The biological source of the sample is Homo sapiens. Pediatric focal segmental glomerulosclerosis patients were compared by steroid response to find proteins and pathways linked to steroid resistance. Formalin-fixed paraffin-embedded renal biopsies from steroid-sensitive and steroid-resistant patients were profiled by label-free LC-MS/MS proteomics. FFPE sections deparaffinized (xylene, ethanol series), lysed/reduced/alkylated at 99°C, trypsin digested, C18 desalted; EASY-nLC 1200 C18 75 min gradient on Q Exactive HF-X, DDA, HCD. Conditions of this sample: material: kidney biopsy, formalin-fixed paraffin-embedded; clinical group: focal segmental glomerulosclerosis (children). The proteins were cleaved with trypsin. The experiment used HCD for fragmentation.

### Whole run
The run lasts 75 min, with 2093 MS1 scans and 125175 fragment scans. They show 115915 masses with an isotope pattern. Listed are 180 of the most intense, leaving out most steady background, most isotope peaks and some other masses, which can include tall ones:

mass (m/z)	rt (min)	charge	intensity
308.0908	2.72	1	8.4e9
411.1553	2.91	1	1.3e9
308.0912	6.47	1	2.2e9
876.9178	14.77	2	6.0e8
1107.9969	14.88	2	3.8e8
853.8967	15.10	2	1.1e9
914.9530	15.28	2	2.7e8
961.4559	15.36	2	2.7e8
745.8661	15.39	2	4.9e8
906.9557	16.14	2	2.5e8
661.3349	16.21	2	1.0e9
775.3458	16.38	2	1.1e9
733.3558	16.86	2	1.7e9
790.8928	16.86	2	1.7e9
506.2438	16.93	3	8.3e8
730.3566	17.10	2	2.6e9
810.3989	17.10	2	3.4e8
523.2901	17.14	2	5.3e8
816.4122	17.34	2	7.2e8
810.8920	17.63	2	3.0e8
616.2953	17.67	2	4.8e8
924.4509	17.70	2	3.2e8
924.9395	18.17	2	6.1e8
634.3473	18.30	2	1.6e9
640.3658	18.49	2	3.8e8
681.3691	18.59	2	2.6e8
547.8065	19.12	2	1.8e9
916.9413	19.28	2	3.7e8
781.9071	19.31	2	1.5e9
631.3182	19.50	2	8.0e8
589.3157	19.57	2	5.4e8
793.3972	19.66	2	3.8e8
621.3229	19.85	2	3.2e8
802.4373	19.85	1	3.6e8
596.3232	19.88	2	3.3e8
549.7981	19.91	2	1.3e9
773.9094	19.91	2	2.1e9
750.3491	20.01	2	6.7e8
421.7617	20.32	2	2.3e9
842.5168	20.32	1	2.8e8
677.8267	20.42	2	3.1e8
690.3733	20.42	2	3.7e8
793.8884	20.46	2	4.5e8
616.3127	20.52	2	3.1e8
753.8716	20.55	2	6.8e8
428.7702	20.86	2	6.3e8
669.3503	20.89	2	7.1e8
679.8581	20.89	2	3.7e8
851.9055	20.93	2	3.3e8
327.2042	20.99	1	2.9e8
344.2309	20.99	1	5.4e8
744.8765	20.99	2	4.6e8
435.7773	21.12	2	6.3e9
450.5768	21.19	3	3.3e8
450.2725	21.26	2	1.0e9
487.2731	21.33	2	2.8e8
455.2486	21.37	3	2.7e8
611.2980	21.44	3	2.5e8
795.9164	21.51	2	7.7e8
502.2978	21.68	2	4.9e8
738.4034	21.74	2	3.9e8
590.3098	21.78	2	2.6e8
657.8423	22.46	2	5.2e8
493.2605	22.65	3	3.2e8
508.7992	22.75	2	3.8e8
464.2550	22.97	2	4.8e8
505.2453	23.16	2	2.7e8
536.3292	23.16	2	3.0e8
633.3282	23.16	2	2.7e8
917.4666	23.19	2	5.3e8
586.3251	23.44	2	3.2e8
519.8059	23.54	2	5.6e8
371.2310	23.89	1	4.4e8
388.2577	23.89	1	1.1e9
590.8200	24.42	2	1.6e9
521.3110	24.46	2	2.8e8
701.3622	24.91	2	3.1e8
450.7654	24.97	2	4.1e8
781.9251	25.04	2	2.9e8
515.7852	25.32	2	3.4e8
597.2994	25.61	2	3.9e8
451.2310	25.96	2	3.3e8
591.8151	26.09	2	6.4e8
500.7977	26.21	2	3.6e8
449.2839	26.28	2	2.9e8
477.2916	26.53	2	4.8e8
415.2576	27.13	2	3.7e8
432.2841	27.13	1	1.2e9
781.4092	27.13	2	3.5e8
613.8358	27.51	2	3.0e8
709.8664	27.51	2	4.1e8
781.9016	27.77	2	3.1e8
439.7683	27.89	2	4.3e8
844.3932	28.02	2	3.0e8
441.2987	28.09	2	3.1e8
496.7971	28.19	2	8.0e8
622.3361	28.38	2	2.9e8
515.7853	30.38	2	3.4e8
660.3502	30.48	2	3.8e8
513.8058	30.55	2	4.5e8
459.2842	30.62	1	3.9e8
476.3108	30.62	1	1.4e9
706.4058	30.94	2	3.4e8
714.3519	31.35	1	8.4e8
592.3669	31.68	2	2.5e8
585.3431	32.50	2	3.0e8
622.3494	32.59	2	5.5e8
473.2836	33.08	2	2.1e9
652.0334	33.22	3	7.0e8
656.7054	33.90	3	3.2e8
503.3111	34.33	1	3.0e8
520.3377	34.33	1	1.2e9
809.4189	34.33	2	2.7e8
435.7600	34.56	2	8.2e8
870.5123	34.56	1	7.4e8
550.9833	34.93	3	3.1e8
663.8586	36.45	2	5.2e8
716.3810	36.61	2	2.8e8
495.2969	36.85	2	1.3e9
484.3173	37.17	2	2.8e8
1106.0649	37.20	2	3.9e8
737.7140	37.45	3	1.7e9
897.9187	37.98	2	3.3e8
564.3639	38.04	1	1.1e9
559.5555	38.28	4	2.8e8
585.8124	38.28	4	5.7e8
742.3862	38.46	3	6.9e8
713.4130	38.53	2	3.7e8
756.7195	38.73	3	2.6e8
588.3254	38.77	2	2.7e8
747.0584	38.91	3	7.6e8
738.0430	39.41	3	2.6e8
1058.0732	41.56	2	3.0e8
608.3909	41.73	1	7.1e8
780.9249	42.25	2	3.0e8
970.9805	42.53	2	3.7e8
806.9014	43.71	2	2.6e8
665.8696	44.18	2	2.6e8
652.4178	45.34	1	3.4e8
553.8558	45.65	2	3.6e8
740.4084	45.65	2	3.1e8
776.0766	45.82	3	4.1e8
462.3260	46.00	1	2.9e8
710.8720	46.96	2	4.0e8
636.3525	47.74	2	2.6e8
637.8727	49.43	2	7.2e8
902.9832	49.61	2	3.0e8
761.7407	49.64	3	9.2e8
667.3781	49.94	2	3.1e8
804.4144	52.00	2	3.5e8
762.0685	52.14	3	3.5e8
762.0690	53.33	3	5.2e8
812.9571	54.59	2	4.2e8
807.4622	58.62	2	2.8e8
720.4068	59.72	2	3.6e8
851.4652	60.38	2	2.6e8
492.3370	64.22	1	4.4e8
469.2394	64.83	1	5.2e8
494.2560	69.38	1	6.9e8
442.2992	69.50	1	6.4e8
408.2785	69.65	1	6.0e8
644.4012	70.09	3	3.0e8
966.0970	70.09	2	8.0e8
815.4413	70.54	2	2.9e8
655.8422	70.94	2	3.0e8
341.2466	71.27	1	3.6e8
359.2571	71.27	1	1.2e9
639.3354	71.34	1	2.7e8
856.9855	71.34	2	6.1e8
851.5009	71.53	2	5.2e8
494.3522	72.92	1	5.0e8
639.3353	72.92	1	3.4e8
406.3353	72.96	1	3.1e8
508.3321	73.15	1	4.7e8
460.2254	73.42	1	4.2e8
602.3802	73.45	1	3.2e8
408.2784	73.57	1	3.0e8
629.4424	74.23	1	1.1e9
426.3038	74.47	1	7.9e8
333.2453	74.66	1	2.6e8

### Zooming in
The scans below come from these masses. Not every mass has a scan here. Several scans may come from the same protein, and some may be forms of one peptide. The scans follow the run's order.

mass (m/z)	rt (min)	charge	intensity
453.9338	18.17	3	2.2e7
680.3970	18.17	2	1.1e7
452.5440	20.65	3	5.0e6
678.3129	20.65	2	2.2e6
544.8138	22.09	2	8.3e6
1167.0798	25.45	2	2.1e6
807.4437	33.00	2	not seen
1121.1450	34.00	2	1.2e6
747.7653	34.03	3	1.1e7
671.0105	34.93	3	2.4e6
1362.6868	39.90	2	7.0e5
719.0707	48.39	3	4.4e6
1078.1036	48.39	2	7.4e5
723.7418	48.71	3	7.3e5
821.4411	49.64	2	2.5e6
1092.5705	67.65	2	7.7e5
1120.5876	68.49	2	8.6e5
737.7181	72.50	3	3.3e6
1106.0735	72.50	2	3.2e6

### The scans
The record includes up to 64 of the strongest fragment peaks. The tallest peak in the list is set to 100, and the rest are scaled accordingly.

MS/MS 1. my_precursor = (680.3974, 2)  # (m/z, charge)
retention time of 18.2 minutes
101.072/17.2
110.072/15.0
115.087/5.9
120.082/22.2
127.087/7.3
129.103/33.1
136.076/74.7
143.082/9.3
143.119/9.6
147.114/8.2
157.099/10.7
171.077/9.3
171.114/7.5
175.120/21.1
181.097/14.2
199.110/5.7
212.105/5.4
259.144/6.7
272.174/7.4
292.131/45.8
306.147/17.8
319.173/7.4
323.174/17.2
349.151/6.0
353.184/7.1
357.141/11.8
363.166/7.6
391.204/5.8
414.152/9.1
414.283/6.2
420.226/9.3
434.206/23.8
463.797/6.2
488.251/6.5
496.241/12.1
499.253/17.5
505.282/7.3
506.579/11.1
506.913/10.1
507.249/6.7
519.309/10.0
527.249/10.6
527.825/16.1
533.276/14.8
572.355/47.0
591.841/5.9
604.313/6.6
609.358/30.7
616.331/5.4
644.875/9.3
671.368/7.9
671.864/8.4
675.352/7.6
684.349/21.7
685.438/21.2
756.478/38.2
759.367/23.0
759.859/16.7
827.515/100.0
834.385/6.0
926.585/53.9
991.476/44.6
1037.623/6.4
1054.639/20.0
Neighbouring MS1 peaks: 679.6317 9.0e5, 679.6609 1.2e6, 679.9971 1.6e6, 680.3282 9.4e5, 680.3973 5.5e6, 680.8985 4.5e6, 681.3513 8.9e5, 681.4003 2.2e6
Peaks accounted for: 101.072 -> imm Q; 115.087 -> a2; 136.076 -> imm Y; 143.082 -> b2; 143.119 -> internal VA-CO; 171.114 -> internal VA; 175.120 -> y1; 292.131 -> internal YQ; 306.147 -> b3; 319.173 -> y3; 363.166 -> internal AYQ; 434.206 -> b4; 463.797 -> y9++; 505.282 -> a5; 519.309 -> y10-NH3++; 527.825 -> y10++; 533.276 -> b5; 572.355 -> y5; 604.313 -> b6; 609.358 -> y11++; 644.875 -> y12++; 675.352 -> b7; 685.438 -> y6; 756.478 -> y7; 827.515 -> y8; 926.585 -> y9; 1037.623 -> y10-NH3; 1054.639 -> y10
Proposed peptide: AAYQVAALPK(+28.03)GSR
Reliability: highly likely
Runners-up: -
Protein: 2-iminobutanoate/2-iminopropanoate deaminase (RIDA, P52758)

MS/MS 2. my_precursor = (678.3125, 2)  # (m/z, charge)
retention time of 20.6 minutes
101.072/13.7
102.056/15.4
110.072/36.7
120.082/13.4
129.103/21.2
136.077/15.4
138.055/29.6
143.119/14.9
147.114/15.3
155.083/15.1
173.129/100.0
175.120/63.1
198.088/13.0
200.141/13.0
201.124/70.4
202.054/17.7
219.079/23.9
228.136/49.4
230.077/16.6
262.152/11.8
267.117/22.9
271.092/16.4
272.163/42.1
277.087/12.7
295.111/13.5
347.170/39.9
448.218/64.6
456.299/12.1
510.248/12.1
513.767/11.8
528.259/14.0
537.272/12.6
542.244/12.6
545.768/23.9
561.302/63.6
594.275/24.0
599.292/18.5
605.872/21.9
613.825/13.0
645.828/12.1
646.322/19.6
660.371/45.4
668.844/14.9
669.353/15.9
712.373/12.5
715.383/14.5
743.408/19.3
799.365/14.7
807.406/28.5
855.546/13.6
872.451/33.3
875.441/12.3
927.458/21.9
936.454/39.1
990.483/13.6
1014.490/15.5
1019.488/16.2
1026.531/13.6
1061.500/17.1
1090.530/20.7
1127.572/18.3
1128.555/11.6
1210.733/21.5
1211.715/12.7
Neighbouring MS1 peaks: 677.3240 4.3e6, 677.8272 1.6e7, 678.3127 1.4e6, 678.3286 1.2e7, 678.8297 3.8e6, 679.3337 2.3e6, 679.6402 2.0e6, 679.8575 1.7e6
Peaks accounted for: 102.056 -> imm E; 110.072 -> imm H; 120.082 -> imm F; 136.077 -> imm Y; 175.120 -> y1; 262.152 -> y2; 267.117 -> a2; 295.111 -> b2; 510.248 -> y4-H2O; 528.259 -> y4; 599.292 -> y5; 712.373 -> y6; 875.441 -> y7; 990.483 -> y8; 1061.500 -> y9
Proposed peptide: M(+15.99)FADYLAHESR
Reliability: almost certain
Runners-up: -
Protein: Coatomer subunit epsilon (COPE, O14579)

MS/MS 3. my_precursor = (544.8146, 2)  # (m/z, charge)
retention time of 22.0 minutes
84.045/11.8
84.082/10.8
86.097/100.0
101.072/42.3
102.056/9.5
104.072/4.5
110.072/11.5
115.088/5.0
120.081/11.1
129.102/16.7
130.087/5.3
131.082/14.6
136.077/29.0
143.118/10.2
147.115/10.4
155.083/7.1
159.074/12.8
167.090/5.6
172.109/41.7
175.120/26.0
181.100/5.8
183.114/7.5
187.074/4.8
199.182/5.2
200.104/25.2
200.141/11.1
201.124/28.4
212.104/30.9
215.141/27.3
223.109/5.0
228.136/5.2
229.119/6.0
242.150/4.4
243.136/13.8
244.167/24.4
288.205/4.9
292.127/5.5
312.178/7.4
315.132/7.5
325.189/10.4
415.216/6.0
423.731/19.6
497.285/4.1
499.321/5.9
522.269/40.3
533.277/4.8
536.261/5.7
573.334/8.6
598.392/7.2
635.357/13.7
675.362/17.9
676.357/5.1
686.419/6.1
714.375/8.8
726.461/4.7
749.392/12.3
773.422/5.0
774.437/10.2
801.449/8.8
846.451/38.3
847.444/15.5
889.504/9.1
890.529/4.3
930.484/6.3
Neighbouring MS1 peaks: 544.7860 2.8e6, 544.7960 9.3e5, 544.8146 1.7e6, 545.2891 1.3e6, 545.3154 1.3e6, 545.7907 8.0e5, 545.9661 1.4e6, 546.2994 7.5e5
Peaks accounted for: 84.045 -> imm Q-NH3; 84.082 -> imm K-NH3; 86.097 -> imm L/I; 101.072 -> a1; 129.102 -> y1-H2O; 130.087 -> y1-NH3; 136.077 -> imm Y; 147.115 -> y1; 172.109 -> a2; 200.104 -> b2; 242.150 -> internal VAA; 244.167 -> y2; 499.321 -> y5; 598.392 -> y6; 726.461 -> y7; 889.504 -> y8
Proposed peptide: (+57.02)-AAYQVAALPK
Reliability: about even
Runners-up: -
Protein: 2-iminobutanoate/2-iminopropanoate deaminase (RIDA, P52758), if the peptide is right

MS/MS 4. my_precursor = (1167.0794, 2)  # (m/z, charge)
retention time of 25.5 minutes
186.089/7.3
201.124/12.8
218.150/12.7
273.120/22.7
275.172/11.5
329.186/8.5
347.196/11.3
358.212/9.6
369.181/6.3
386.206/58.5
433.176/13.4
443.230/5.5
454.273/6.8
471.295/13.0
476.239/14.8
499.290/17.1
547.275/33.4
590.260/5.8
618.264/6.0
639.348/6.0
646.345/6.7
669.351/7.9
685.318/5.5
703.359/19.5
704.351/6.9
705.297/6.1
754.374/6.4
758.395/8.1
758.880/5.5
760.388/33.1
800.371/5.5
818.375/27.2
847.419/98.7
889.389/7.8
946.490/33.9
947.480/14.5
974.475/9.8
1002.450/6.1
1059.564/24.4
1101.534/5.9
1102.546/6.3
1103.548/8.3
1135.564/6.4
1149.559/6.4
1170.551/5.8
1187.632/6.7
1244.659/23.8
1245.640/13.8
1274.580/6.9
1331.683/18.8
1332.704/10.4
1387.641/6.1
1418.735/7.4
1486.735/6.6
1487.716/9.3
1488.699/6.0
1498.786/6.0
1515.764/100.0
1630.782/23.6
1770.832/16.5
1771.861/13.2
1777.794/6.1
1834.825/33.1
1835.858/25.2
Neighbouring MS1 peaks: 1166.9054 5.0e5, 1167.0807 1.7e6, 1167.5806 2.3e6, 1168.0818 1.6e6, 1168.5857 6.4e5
Peaks accounted for: 186.089 -> internal GQ; 201.124 -> b2; 218.150 -> y2; 273.120 -> internal SGQ; 329.186 -> y3-H2O; 347.196 -> y3; 358.212 -> a4; 369.181 -> b4-NH3; 386.206 -> b4; 433.176 -> internal IGM(+15.99)D; 471.295 -> a5; 476.239 -> y4; 499.290 -> b5; 547.275 -> y5; 639.348 -> b7-CH4SO; 646.345 -> y6; 703.359 -> y7; 754.374 -> b8-CH4SO; 758.395 -> y16++; 760.388 -> y8; 800.371 -> b8-H2O; 818.375 -> b8; 847.419 -> y9; 946.490 -> y10; 974.475 -> y20++; 1002.450 -> b10; 1059.564 -> y11; 1101.534 -> y23-H2O++; 1187.632 -> y12; 1244.659 -> y13; 1274.580 -> b13; 1331.683 -> y14; 1387.641 -> b14; 1418.735 -> y15; 1486.735 -> b15; 1515.764 -> y16; 1630.782 -> b17
Proposed peptide: ISGQIGM(+15.99)DPSSGQLVSGGVAEEAK
Reliability: almost certain
Runners-up: -
Protein: 2-iminobutanoate/2-iminopropanoate deaminase (RIDA, P52758)

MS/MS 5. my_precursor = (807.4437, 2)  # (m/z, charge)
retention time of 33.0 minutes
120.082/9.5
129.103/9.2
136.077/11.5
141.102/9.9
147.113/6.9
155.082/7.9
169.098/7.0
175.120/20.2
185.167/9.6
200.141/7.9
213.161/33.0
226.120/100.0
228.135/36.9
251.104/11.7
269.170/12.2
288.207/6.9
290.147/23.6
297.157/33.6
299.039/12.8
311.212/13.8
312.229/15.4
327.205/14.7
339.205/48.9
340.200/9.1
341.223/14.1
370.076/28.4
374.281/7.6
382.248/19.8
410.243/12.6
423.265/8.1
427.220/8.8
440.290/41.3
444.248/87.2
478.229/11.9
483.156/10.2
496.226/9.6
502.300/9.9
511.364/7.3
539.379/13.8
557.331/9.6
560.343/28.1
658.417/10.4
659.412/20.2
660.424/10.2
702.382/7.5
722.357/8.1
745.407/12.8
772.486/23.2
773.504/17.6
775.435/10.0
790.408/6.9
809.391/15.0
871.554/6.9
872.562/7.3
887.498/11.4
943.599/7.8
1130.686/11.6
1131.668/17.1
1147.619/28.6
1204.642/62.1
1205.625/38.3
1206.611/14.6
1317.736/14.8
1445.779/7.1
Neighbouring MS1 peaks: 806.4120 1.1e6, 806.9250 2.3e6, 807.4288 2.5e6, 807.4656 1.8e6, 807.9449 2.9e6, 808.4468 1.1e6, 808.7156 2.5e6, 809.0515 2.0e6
Peaks accounted for: 136.077 -> imm Y; 141.102 -> a2; 169.098 -> b2; 175.120 -> y1; 226.120 -> b3; 290.147 -> y2; 297.157 -> b4; 312.229 -> internal VLV; 339.205 -> internal PGAI; 382.248 -> a5; 410.243 -> b5; 444.248 -> y8++; 502.300 -> y4; 887.498 -> y8; 1147.619 -> y10; 1204.642 -> y11; 1317.736 -> y12; 1445.779 -> y14
Proposed peptide: APGAIGPYSQAVLVDR
Reliability: almost certain
Runners-up: -
Protein: 2-iminobutanoate/2-iminopropanoate deaminase (RIDA, P52758)

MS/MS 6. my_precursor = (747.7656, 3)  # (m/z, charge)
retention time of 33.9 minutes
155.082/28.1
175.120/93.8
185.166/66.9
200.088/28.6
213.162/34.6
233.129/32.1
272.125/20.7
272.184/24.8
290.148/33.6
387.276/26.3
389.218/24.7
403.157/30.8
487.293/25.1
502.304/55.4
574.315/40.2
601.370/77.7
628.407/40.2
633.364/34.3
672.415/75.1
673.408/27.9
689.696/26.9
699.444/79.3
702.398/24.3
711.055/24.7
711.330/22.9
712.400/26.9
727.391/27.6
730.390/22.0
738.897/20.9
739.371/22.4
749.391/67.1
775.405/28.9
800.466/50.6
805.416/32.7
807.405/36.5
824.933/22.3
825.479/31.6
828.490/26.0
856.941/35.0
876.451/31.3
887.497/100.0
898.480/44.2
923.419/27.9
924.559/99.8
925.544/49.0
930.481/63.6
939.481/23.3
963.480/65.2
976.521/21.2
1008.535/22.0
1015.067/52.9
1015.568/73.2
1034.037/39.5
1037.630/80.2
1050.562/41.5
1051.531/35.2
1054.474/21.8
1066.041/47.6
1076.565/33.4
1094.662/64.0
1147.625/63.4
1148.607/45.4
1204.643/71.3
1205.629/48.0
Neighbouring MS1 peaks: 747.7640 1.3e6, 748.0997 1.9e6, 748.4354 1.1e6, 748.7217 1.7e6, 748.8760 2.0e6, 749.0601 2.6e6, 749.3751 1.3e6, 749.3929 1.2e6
Compared with scan 5, the neutral mass is about 627.40 Da heavier. Shared peaks include that scan's y1, y2, y4, y8, y10 and y11. Moved by the same mass: scan 5's b4 to 924.559 (b10 here), b5 to 1037.630 (b11 here).
Peaks accounted for: 155.082 -> internal PG; 175.120 -> y1; 185.166 -> a2; 213.162 -> b2; 290.148 -> y2; 389.218 -> y3; 502.304 -> y4; 574.315 -> y10++; 601.370 -> y5; 628.407 -> b6; 672.415 -> y6; 699.444 -> b7; 712.400 -> b15-H2O++; 800.466 -> y7; 887.497 -> y8; 924.559 -> b10; 1015.067 -> y20++; 1015.568 -> y20++ isotope; 1037.630 -> b11; 1050.562 -> y9; 1094.662 -> b12; 1147.625 -> y10; 1204.643 -> y11
Proposed peptide: VISTAK(+28.03)APGAIGPYSQAVLVDR
Reliability: highly likely
Runners-up: -
Protein: 2-iminobutanoate/2-iminopropanoate deaminase (RIDA, P52758)

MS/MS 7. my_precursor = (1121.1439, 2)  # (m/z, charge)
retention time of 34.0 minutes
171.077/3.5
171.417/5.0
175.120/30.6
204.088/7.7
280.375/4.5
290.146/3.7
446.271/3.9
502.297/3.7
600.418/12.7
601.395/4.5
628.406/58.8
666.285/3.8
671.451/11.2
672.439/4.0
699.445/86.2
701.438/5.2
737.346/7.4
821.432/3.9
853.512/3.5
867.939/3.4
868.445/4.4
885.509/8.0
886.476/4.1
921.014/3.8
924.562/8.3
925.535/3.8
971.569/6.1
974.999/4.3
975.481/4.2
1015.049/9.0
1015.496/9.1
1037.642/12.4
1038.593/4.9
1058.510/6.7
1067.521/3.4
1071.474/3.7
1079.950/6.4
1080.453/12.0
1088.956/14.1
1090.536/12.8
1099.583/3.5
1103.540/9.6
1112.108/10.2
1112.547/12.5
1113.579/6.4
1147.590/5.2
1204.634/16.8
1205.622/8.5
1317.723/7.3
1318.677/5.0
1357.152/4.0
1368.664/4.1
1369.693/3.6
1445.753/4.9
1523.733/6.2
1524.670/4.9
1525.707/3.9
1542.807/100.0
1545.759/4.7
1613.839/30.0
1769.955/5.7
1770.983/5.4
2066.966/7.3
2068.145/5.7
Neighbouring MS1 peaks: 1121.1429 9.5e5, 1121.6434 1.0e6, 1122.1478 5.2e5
The same neutral mass as scan 6, at another charge and at about the same time. Shared peaks include scan 6's b7, b10, b11, y1, y2, y4, y11 and y20++.
Peaks accounted for: 175.120 -> y1; 290.146 -> y2; 502.297 -> y4; 628.406 -> b6; 671.451 -> a7; 699.445 -> b7; 853.512 -> b9; 885.509 -> y17++; 921.014 -> y18++; 924.562 -> b10; 1015.049 -> y20++; 1037.642 -> b11; 1112.108 -> precursor-H2O++; 1147.590 -> y10; 1204.634 -> y11; 1317.723 -> y12; 1445.753 -> y14; 1542.807 -> y15; 1613.839 -> y16
Proposed peptide: VISTAK(+28.03)APGAIGPYSQAVLVDR
Reliability: highly likely
Runners-up: -
Protein: 2-iminobutanoate/2-iminopropanoate deaminase (RIDA, P52758)

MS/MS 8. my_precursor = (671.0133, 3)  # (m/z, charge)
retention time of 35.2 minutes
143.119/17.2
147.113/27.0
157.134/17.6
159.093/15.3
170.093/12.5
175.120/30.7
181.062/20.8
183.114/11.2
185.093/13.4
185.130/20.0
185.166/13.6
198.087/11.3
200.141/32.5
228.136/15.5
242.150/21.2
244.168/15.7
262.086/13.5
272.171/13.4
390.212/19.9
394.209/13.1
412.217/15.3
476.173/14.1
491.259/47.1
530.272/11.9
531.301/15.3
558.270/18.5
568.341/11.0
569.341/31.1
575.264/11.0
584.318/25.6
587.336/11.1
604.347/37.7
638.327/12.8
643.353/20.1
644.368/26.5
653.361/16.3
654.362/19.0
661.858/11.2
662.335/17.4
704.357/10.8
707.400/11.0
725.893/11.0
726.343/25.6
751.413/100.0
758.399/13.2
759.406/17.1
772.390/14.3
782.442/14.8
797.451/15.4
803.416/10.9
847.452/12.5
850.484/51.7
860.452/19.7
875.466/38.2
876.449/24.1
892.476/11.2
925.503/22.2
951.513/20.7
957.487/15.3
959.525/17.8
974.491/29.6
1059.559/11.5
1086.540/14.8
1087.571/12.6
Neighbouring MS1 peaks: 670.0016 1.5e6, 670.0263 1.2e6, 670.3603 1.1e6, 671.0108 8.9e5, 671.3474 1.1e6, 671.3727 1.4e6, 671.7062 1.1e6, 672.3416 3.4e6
Peaks accounted for: 147.113 -> y1; 198.087 -> b2-CH4SO; 262.086 -> b2; 725.893 -> y13++; 726.343 -> b13++; 782.442 -> y14++; 875.466 -> y16++
Proposed peptide: NM(+15.99)GEILK(+28.03)AAGC(+57.02)DFTNVVK
Reliability: less likely
Runners-up: -
Protein: 2-iminobutanoate/2-iminopropanoate deaminase (RIDA, P52758), if the peptide is right

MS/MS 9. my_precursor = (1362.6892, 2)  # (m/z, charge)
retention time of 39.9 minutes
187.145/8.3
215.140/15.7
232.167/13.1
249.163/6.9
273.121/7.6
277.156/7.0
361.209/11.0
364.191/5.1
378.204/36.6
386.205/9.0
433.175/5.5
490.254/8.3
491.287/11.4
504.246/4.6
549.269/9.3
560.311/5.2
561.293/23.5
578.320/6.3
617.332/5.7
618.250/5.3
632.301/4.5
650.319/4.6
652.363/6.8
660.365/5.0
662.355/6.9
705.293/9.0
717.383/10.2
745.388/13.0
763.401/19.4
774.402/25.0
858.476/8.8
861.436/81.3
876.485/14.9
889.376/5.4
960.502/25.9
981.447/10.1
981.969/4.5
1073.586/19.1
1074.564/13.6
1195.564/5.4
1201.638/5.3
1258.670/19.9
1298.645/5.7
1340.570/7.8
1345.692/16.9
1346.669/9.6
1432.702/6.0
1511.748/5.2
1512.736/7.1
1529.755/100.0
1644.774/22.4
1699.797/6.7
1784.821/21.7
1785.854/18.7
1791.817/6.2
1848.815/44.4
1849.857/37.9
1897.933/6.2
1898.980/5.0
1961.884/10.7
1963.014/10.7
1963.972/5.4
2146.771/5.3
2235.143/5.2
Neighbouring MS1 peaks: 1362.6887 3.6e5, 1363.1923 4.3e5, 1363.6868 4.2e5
Peaks accounted for: 187.145 -> a2; 215.140 -> b2; 232.167 -> y2; 249.163 -> internal IY-CO; 273.121 -> internal SGQ; 277.156 -> internal IY; 361.209 -> y3; 378.204 -> b3; 386.205 -> internal ISGQ; 433.175 -> internal IGM(+15.99)D; 490.254 -> y4; 491.287 -> b4; 560.311 -> b5-H2O; 561.293 -> y5; 578.320 -> b5; 617.332 -> b6-H2O; 660.365 -> y6; 717.383 -> y7; 745.388 -> b7-H2O; 763.401 -> b7; 774.402 -> y8; 858.476 -> b8-H2O; 861.436 -> y9; 876.485 -> b8; 960.502 -> y10; 1073.586 -> y11; 1195.564 -> b11; 1201.638 -> y12; 1258.670 -> y13; 1345.692 -> y14; 1511.748 -> y16-H2O; 1512.736 -> y16-NH3; 1791.817 -> y18
Proposed peptide: TIYISGQIGM(+15.99)DPSSGQLVSGGVAEEAK(+14.02)
Reliability: more likely than not
Runners-up: TIYISGQIGM(+15.99)DPSSGQLVSGGVAEE(+14.02)AK [less likely]
The fragments leave the site open.
Protein: 2-iminobutanoate/2-iminopropanoate deaminase (RIDA, P52758)

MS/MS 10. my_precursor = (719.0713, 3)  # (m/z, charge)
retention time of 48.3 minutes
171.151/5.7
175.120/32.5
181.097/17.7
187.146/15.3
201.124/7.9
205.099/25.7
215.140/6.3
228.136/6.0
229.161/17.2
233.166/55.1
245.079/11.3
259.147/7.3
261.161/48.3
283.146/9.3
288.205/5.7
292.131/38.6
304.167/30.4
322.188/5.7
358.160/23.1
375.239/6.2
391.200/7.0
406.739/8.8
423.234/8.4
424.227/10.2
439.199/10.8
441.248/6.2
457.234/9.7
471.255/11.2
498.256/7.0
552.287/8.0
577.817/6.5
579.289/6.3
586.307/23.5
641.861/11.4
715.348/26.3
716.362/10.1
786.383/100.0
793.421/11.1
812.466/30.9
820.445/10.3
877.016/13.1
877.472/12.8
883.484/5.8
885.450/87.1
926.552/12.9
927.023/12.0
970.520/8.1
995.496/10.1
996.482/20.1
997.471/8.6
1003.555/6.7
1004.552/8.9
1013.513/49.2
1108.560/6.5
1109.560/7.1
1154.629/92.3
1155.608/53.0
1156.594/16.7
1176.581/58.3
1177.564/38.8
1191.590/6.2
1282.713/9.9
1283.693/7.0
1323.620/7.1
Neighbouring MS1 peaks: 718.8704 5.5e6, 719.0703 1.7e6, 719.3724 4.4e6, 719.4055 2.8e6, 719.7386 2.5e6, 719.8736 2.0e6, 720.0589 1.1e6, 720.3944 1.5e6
Peaks accounted for: 175.120 -> y1; 205.099 -> b2; 304.167 -> b3; 358.160 -> internal LDE; 406.739 -> y7++; 457.234 -> internal VLDE; 577.817 -> y11++; 641.861 -> y12++; 812.466 -> y7; 820.445 -> y15++; 883.484 -> y8; 970.520 -> y9; 1004.552 -> y19++; 1154.629 -> y11; 1282.713 -> y12
Proposed peptide: FGVVLDEIKPSSAPELQAVR
Reliability: almost certain
Runners-up: -
Protein: Coatomer subunit epsilon (COPE, O14579)
Probably co-isolated: LFYQVAEYTFR, 2+, precursor 718.87. Ions: 261.161 -> b2; 322.188 -> y2; 423.234 -> y3; 424.227 -> b3; 552.287 -> b4; 715.348 -> y5; 786.383 -> y6; 885.450 -> y7; 1013.513 -> y8; 1176.581 -> y9

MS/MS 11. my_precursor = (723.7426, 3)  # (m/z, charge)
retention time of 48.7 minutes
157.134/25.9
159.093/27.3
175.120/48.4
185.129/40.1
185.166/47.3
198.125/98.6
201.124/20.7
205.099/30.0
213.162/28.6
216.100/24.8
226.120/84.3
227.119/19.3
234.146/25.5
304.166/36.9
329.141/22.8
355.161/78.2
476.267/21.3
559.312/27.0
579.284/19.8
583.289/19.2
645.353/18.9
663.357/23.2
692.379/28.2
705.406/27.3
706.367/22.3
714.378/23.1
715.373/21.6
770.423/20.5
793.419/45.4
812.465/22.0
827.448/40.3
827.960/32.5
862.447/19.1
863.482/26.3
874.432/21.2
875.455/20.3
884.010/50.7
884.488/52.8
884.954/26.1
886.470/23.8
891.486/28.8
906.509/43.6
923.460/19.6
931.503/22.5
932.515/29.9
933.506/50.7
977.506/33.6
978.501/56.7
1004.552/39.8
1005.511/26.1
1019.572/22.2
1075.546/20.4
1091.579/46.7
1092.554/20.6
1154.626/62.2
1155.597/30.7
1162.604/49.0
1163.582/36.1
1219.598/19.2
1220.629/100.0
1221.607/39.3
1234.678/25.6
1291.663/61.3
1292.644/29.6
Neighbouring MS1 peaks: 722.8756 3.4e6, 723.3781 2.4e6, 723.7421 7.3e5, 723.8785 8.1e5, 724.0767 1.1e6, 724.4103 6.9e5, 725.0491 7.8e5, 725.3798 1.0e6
Peaks accounted for: 175.120 -> y1; 205.099 -> b2; 304.166 -> b3; 705.406 -> y13++; 812.465 -> y7; 827.448 -> y15++; 933.506 -> y17++; 1154.626 -> y11
Proposed peptide: FGVVLDEIK(+14.02)PSSAPELQAVR
Reliability: less likely
Runners-up: -
Protein: Coatomer subunit epsilon (COPE, O14579), if the peptide is right

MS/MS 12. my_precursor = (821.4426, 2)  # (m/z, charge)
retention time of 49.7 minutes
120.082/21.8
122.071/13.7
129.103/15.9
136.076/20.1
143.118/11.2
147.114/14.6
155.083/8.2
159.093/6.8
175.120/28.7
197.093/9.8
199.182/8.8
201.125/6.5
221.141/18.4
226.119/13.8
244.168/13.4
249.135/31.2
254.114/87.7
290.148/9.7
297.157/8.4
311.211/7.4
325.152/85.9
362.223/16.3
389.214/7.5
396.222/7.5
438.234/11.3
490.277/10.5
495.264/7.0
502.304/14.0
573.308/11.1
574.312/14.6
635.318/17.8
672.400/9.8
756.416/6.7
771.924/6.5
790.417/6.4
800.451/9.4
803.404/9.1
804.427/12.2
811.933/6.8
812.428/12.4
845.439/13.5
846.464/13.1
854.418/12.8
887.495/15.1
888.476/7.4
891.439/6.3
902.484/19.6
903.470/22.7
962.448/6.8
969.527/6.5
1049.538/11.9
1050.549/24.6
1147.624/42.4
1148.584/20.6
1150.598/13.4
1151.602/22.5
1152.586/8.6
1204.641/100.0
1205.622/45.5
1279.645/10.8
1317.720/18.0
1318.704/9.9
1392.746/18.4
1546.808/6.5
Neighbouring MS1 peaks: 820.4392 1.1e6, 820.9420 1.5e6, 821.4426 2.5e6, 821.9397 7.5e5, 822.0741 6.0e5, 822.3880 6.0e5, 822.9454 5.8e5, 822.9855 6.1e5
Relative to scan 5, the neutral mass is about 28.00 Da heavier. Shared peaks include that scan's y1, y2, y4, y8, y10, y11 and y12. Shifted by that mass: scan 5's b2 to 197.093, b3 to 254.114, b4 to 325.152, b5 to 438.234.
Peaks accounted for: 136.076 -> imm Y; 155.083 -> internal PG; 175.120 -> y1; 197.093 -> b2; 226.119 -> a3; 254.114 -> b3; 290.148 -> y2; 297.157 -> a4; 325.152 -> b4; 389.214 -> y3; 438.234 -> b5; 495.264 -> b6; 502.304 -> y4; 574.312 -> y10++; 672.400 -> y6; 771.924 -> y15++; 800.451 -> y7; 812.428 -> precursor-H2O++; 887.495 -> y8; 1050.549 -> y9; 1147.624 -> y10; 1204.641 -> y11; 1317.720 -> y12
Proposed peptide: (+27.99)-APGAIGPYSQAVLVDR
Reliability: highly likely
Runners-up: -
Protein: 2-iminobutanoate/2-iminopropanoate deaminase (RIDA, P52758)

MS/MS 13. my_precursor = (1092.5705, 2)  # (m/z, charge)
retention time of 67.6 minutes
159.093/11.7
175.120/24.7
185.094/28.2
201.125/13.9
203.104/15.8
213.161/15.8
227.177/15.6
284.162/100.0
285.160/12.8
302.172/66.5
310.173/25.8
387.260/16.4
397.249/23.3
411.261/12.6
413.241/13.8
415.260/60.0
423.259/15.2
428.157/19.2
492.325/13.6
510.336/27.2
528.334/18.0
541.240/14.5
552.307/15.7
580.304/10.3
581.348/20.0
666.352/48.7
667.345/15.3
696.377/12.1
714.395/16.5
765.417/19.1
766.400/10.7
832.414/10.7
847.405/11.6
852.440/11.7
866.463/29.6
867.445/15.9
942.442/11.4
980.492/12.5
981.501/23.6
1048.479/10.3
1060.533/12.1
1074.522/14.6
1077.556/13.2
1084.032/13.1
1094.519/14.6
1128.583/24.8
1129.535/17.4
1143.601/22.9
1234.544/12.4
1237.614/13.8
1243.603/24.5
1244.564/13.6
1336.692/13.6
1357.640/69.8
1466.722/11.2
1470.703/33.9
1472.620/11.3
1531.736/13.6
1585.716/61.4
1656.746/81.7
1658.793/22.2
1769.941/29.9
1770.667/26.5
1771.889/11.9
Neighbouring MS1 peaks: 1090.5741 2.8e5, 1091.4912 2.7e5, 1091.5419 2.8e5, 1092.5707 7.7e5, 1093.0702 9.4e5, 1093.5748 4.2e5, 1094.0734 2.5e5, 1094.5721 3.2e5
Peaks accounted for: 185.094 -> b2-H2O; 201.125 -> internal TV; 203.104 -> b2; 213.161 -> internal VL; 227.177 -> internal LL; 284.162 -> b3-H2O; 302.172 -> b3; 310.173 -> y2; 387.260 -> a4; 397.249 -> b4-H2O; 413.241 -> internal LLAD; 415.260 -> b4; 423.259 -> y3; 510.336 -> b5-H2O; 528.334 -> b5; 552.307 -> y4; 666.352 -> y5; 714.395 -> b7; 765.417 -> y6; 866.463 -> y7; 981.501 -> y8; 1084.032 -> precursor-NH3++; 1243.603 -> y10; 1357.640 -> y11; 1470.703 -> y12; 1585.716 -> y13; 1656.746 -> y14
Proposed peptide: TTVLLADINDFN(+0.98)TVNEIYK
Reliability: highly likely
Runners-up: TTVLLADIN(+0.98)DFNTVNEIYK [less likely]
The fragments leave the site open.
Protein: 2-iminobutanoate/2-iminopropanoate deaminase (RIDA, P52758)

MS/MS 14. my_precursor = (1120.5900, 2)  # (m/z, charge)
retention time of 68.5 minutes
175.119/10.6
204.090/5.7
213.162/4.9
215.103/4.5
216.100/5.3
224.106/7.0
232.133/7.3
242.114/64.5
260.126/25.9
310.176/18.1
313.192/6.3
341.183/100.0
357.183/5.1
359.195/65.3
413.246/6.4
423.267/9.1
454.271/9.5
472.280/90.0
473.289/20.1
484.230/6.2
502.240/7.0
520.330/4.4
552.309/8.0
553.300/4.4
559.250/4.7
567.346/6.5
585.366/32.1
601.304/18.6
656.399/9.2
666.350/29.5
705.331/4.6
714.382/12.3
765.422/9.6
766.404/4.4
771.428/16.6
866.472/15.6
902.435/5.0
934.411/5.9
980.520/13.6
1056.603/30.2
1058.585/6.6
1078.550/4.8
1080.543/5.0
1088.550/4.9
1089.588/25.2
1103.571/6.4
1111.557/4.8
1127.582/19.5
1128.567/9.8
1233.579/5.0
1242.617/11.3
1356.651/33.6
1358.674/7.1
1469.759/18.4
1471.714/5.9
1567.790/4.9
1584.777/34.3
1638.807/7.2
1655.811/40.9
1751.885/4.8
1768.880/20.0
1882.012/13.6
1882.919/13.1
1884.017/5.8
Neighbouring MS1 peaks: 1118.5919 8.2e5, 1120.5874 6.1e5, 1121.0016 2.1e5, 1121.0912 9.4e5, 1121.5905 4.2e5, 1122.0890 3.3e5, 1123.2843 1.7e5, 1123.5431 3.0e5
Against scan 13, the neutral mass is about 56.04 Da heavier. Shared peaks include scan 13's y2, y3, y4, y5, y6 and y7.
Peaks accounted for: 213.162 -> internal VL; 216.100 -> internal NT; 232.133 -> a2; 242.114 -> b2-H2O; 260.126 -> b2; 310.176 -> y2; 341.183 -> b3-H2O; 359.195 -> b3; 413.246 -> internal LLAD; 423.267 -> y3; 454.271 -> b4-H2O; 472.280 -> b4; 552.309 -> y4; 567.346 -> b5-H2O; 585.366 -> b5; 656.399 -> b6; 666.350 -> y5; 765.422 -> y6; 771.428 -> b7; 866.472 -> y7; 980.520 -> y8; 1111.557 -> precursor-H2O++; 1127.582 -> y9; 1242.617 -> y10; 1356.651 -> y11; 1469.759 -> y12; 1584.777 -> y13; 1638.807 -> y14-NH3; 1655.811 -> y14; 1751.885 -> y15-NH3; 1768.880 -> y15
Proposed peptide: (+57.02)-TTVLLADINDFNTVNEIYK
Reliability: more likely than not
Runners-up: -
Protein: 2-iminobutanoate/2-iminopropanoate deaminase (RIDA, P52758), if the peptide is right

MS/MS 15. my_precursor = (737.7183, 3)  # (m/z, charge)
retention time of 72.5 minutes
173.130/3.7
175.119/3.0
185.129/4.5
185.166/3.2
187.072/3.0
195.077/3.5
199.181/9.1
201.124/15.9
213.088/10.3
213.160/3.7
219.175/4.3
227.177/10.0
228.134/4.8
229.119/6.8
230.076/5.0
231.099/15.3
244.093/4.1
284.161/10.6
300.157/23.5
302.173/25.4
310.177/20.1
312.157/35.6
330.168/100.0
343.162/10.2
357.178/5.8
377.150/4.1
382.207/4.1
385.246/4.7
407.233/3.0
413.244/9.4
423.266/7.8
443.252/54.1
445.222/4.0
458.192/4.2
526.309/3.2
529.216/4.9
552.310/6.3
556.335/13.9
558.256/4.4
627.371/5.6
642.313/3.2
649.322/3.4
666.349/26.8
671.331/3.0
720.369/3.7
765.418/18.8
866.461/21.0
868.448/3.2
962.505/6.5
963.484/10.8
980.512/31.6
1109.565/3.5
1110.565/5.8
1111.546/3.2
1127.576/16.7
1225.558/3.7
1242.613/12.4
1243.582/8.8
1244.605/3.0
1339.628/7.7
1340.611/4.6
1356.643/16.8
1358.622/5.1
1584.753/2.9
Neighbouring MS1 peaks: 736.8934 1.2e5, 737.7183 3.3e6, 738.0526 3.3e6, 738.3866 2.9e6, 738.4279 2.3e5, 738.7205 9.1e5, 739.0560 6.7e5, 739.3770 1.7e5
Relative to scan 13, this peptide measures about 27.01 Da heavier. The peaks in common include that scan's y2, y3, y4, y5, y6 and y7.
Peaks accounted for: 173.130 -> internal TV-CO; 185.129 -> internal LA; 185.166 -> internal VL-CO; 187.072 -> internal AD; 199.181 -> internal LL-CO; 201.124 -> internal TV; 213.088 -> b2-H2O; 213.160 -> internal VL; 227.177 -> internal LL; 228.134 -> internal IN; 229.119 -> internal DI; 231.099 -> b2; 244.093 -> internal NE; 300.157 -> internal LAD; 302.173 -> a3; 310.177 -> y2; 312.157 -> b3-H2O; 330.168 -> b3; 343.162 -> internal DIN; 357.178 -> internal NEI; 377.150 -> internal NDF; 413.244 -> internal LLAD; 423.266 -> y3; 443.252 -> b4; 458.192 -> internal DIND; 552.310 -> y4; 556.335 -> b5; 627.371 -> b6; 649.322 -> y5-NH3; 666.349 -> y5; 765.418 -> y6; 866.461 -> y7; 962.505 -> y8-H2O; 963.484 -> y8-NH3; 980.512 -> y8; 1109.565 -> y9-H2O; 1110.565 -> y9-NH3; 1127.576 -> y9; 1242.613 -> y10; 1339.628 -> y11-NH3; 1356.643 -> y11; 1584.753 -> y13
Proposed peptide: (+27.99)-TTVLLADINDFNTVNEIYK
Reliability: highly likely
Runners-up: -
Protein: 2-iminobutanoate/2-iminopropanoate deaminase (RIDA, P52758)

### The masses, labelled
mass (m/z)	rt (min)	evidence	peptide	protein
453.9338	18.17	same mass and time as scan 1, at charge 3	AAYQVAALPK(+28.03)GSR	RIDA
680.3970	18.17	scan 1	AAYQVAALPK(+28.03)GSR	RIDA
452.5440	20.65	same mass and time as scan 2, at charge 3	M(+15.99)FADYLAHESR	COPE
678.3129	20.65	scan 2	M(+15.99)FADYLAHESR	COPE
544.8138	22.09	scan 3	(+57.02)-AAYQVAALPK (uncertain)	RIDA, if the peptide is right
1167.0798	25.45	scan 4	ISGQIGM(+15.99)DPSSGQLVSGGVAEEAK	RIDA
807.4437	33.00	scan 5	APGAIGPYSQAVLVDR	RIDA
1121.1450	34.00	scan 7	VISTAK(+28.03)APGAIGPYSQAVLVDR	RIDA
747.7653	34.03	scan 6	VISTAK(+28.03)APGAIGPYSQAVLVDR	RIDA
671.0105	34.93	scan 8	NM(+15.99)GEILK(+28.03)AAGC(+57.02)DFTNVVK (only a guess)	RIDA, if the peptide is right
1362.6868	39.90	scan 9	TIYISGQIGM(+15.99)DPSSGQLVSGGVAEEAK(+14.02) (site uncertain)	RIDA
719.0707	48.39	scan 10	FGVVLDEIKPSSAPELQAVR	COPE
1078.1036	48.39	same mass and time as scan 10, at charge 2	FGVVLDEIKPSSAPELQAVR	COPE
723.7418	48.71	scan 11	FGVVLDEIK(+14.02)PSSAPELQAVR (only a guess)	COPE, if the peptide is right
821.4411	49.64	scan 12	(+27.99)-APGAIGPYSQAVLVDR	RIDA
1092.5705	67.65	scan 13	TTVLLADINDFN(+0.98)TVNEIYK (site uncertain)	RIDA
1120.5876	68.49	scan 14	(+57.02)-TTVLLADINDFNTVNEIYK (uncertain)	RIDA, if the peptide is right
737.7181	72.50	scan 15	(+27.99)-TTVLLADINDFNTVNEIYK	RIDA
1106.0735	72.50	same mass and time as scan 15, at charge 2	(+27.99)-TTVLLADINDFNTVNEIYK	RIDA

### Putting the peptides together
- Scans 1, 4, 5, 6, 7, 9, 12, 13 and 15: 6 peptides of 2-iminobutanoate/2-iminopropanoate deaminase (RIDA, P52758). These scans cover residues 8-56, 79-97 and 108-120 of its 137 residues. Scans 3, 8 and 14 may belong here too.
- Scans 2 and 10: 2 peptides of Coatomer subunit epsilon (COPE, O14579). These scans cover residues 66-96 of its 308 residues. Scan 11 may belong here too.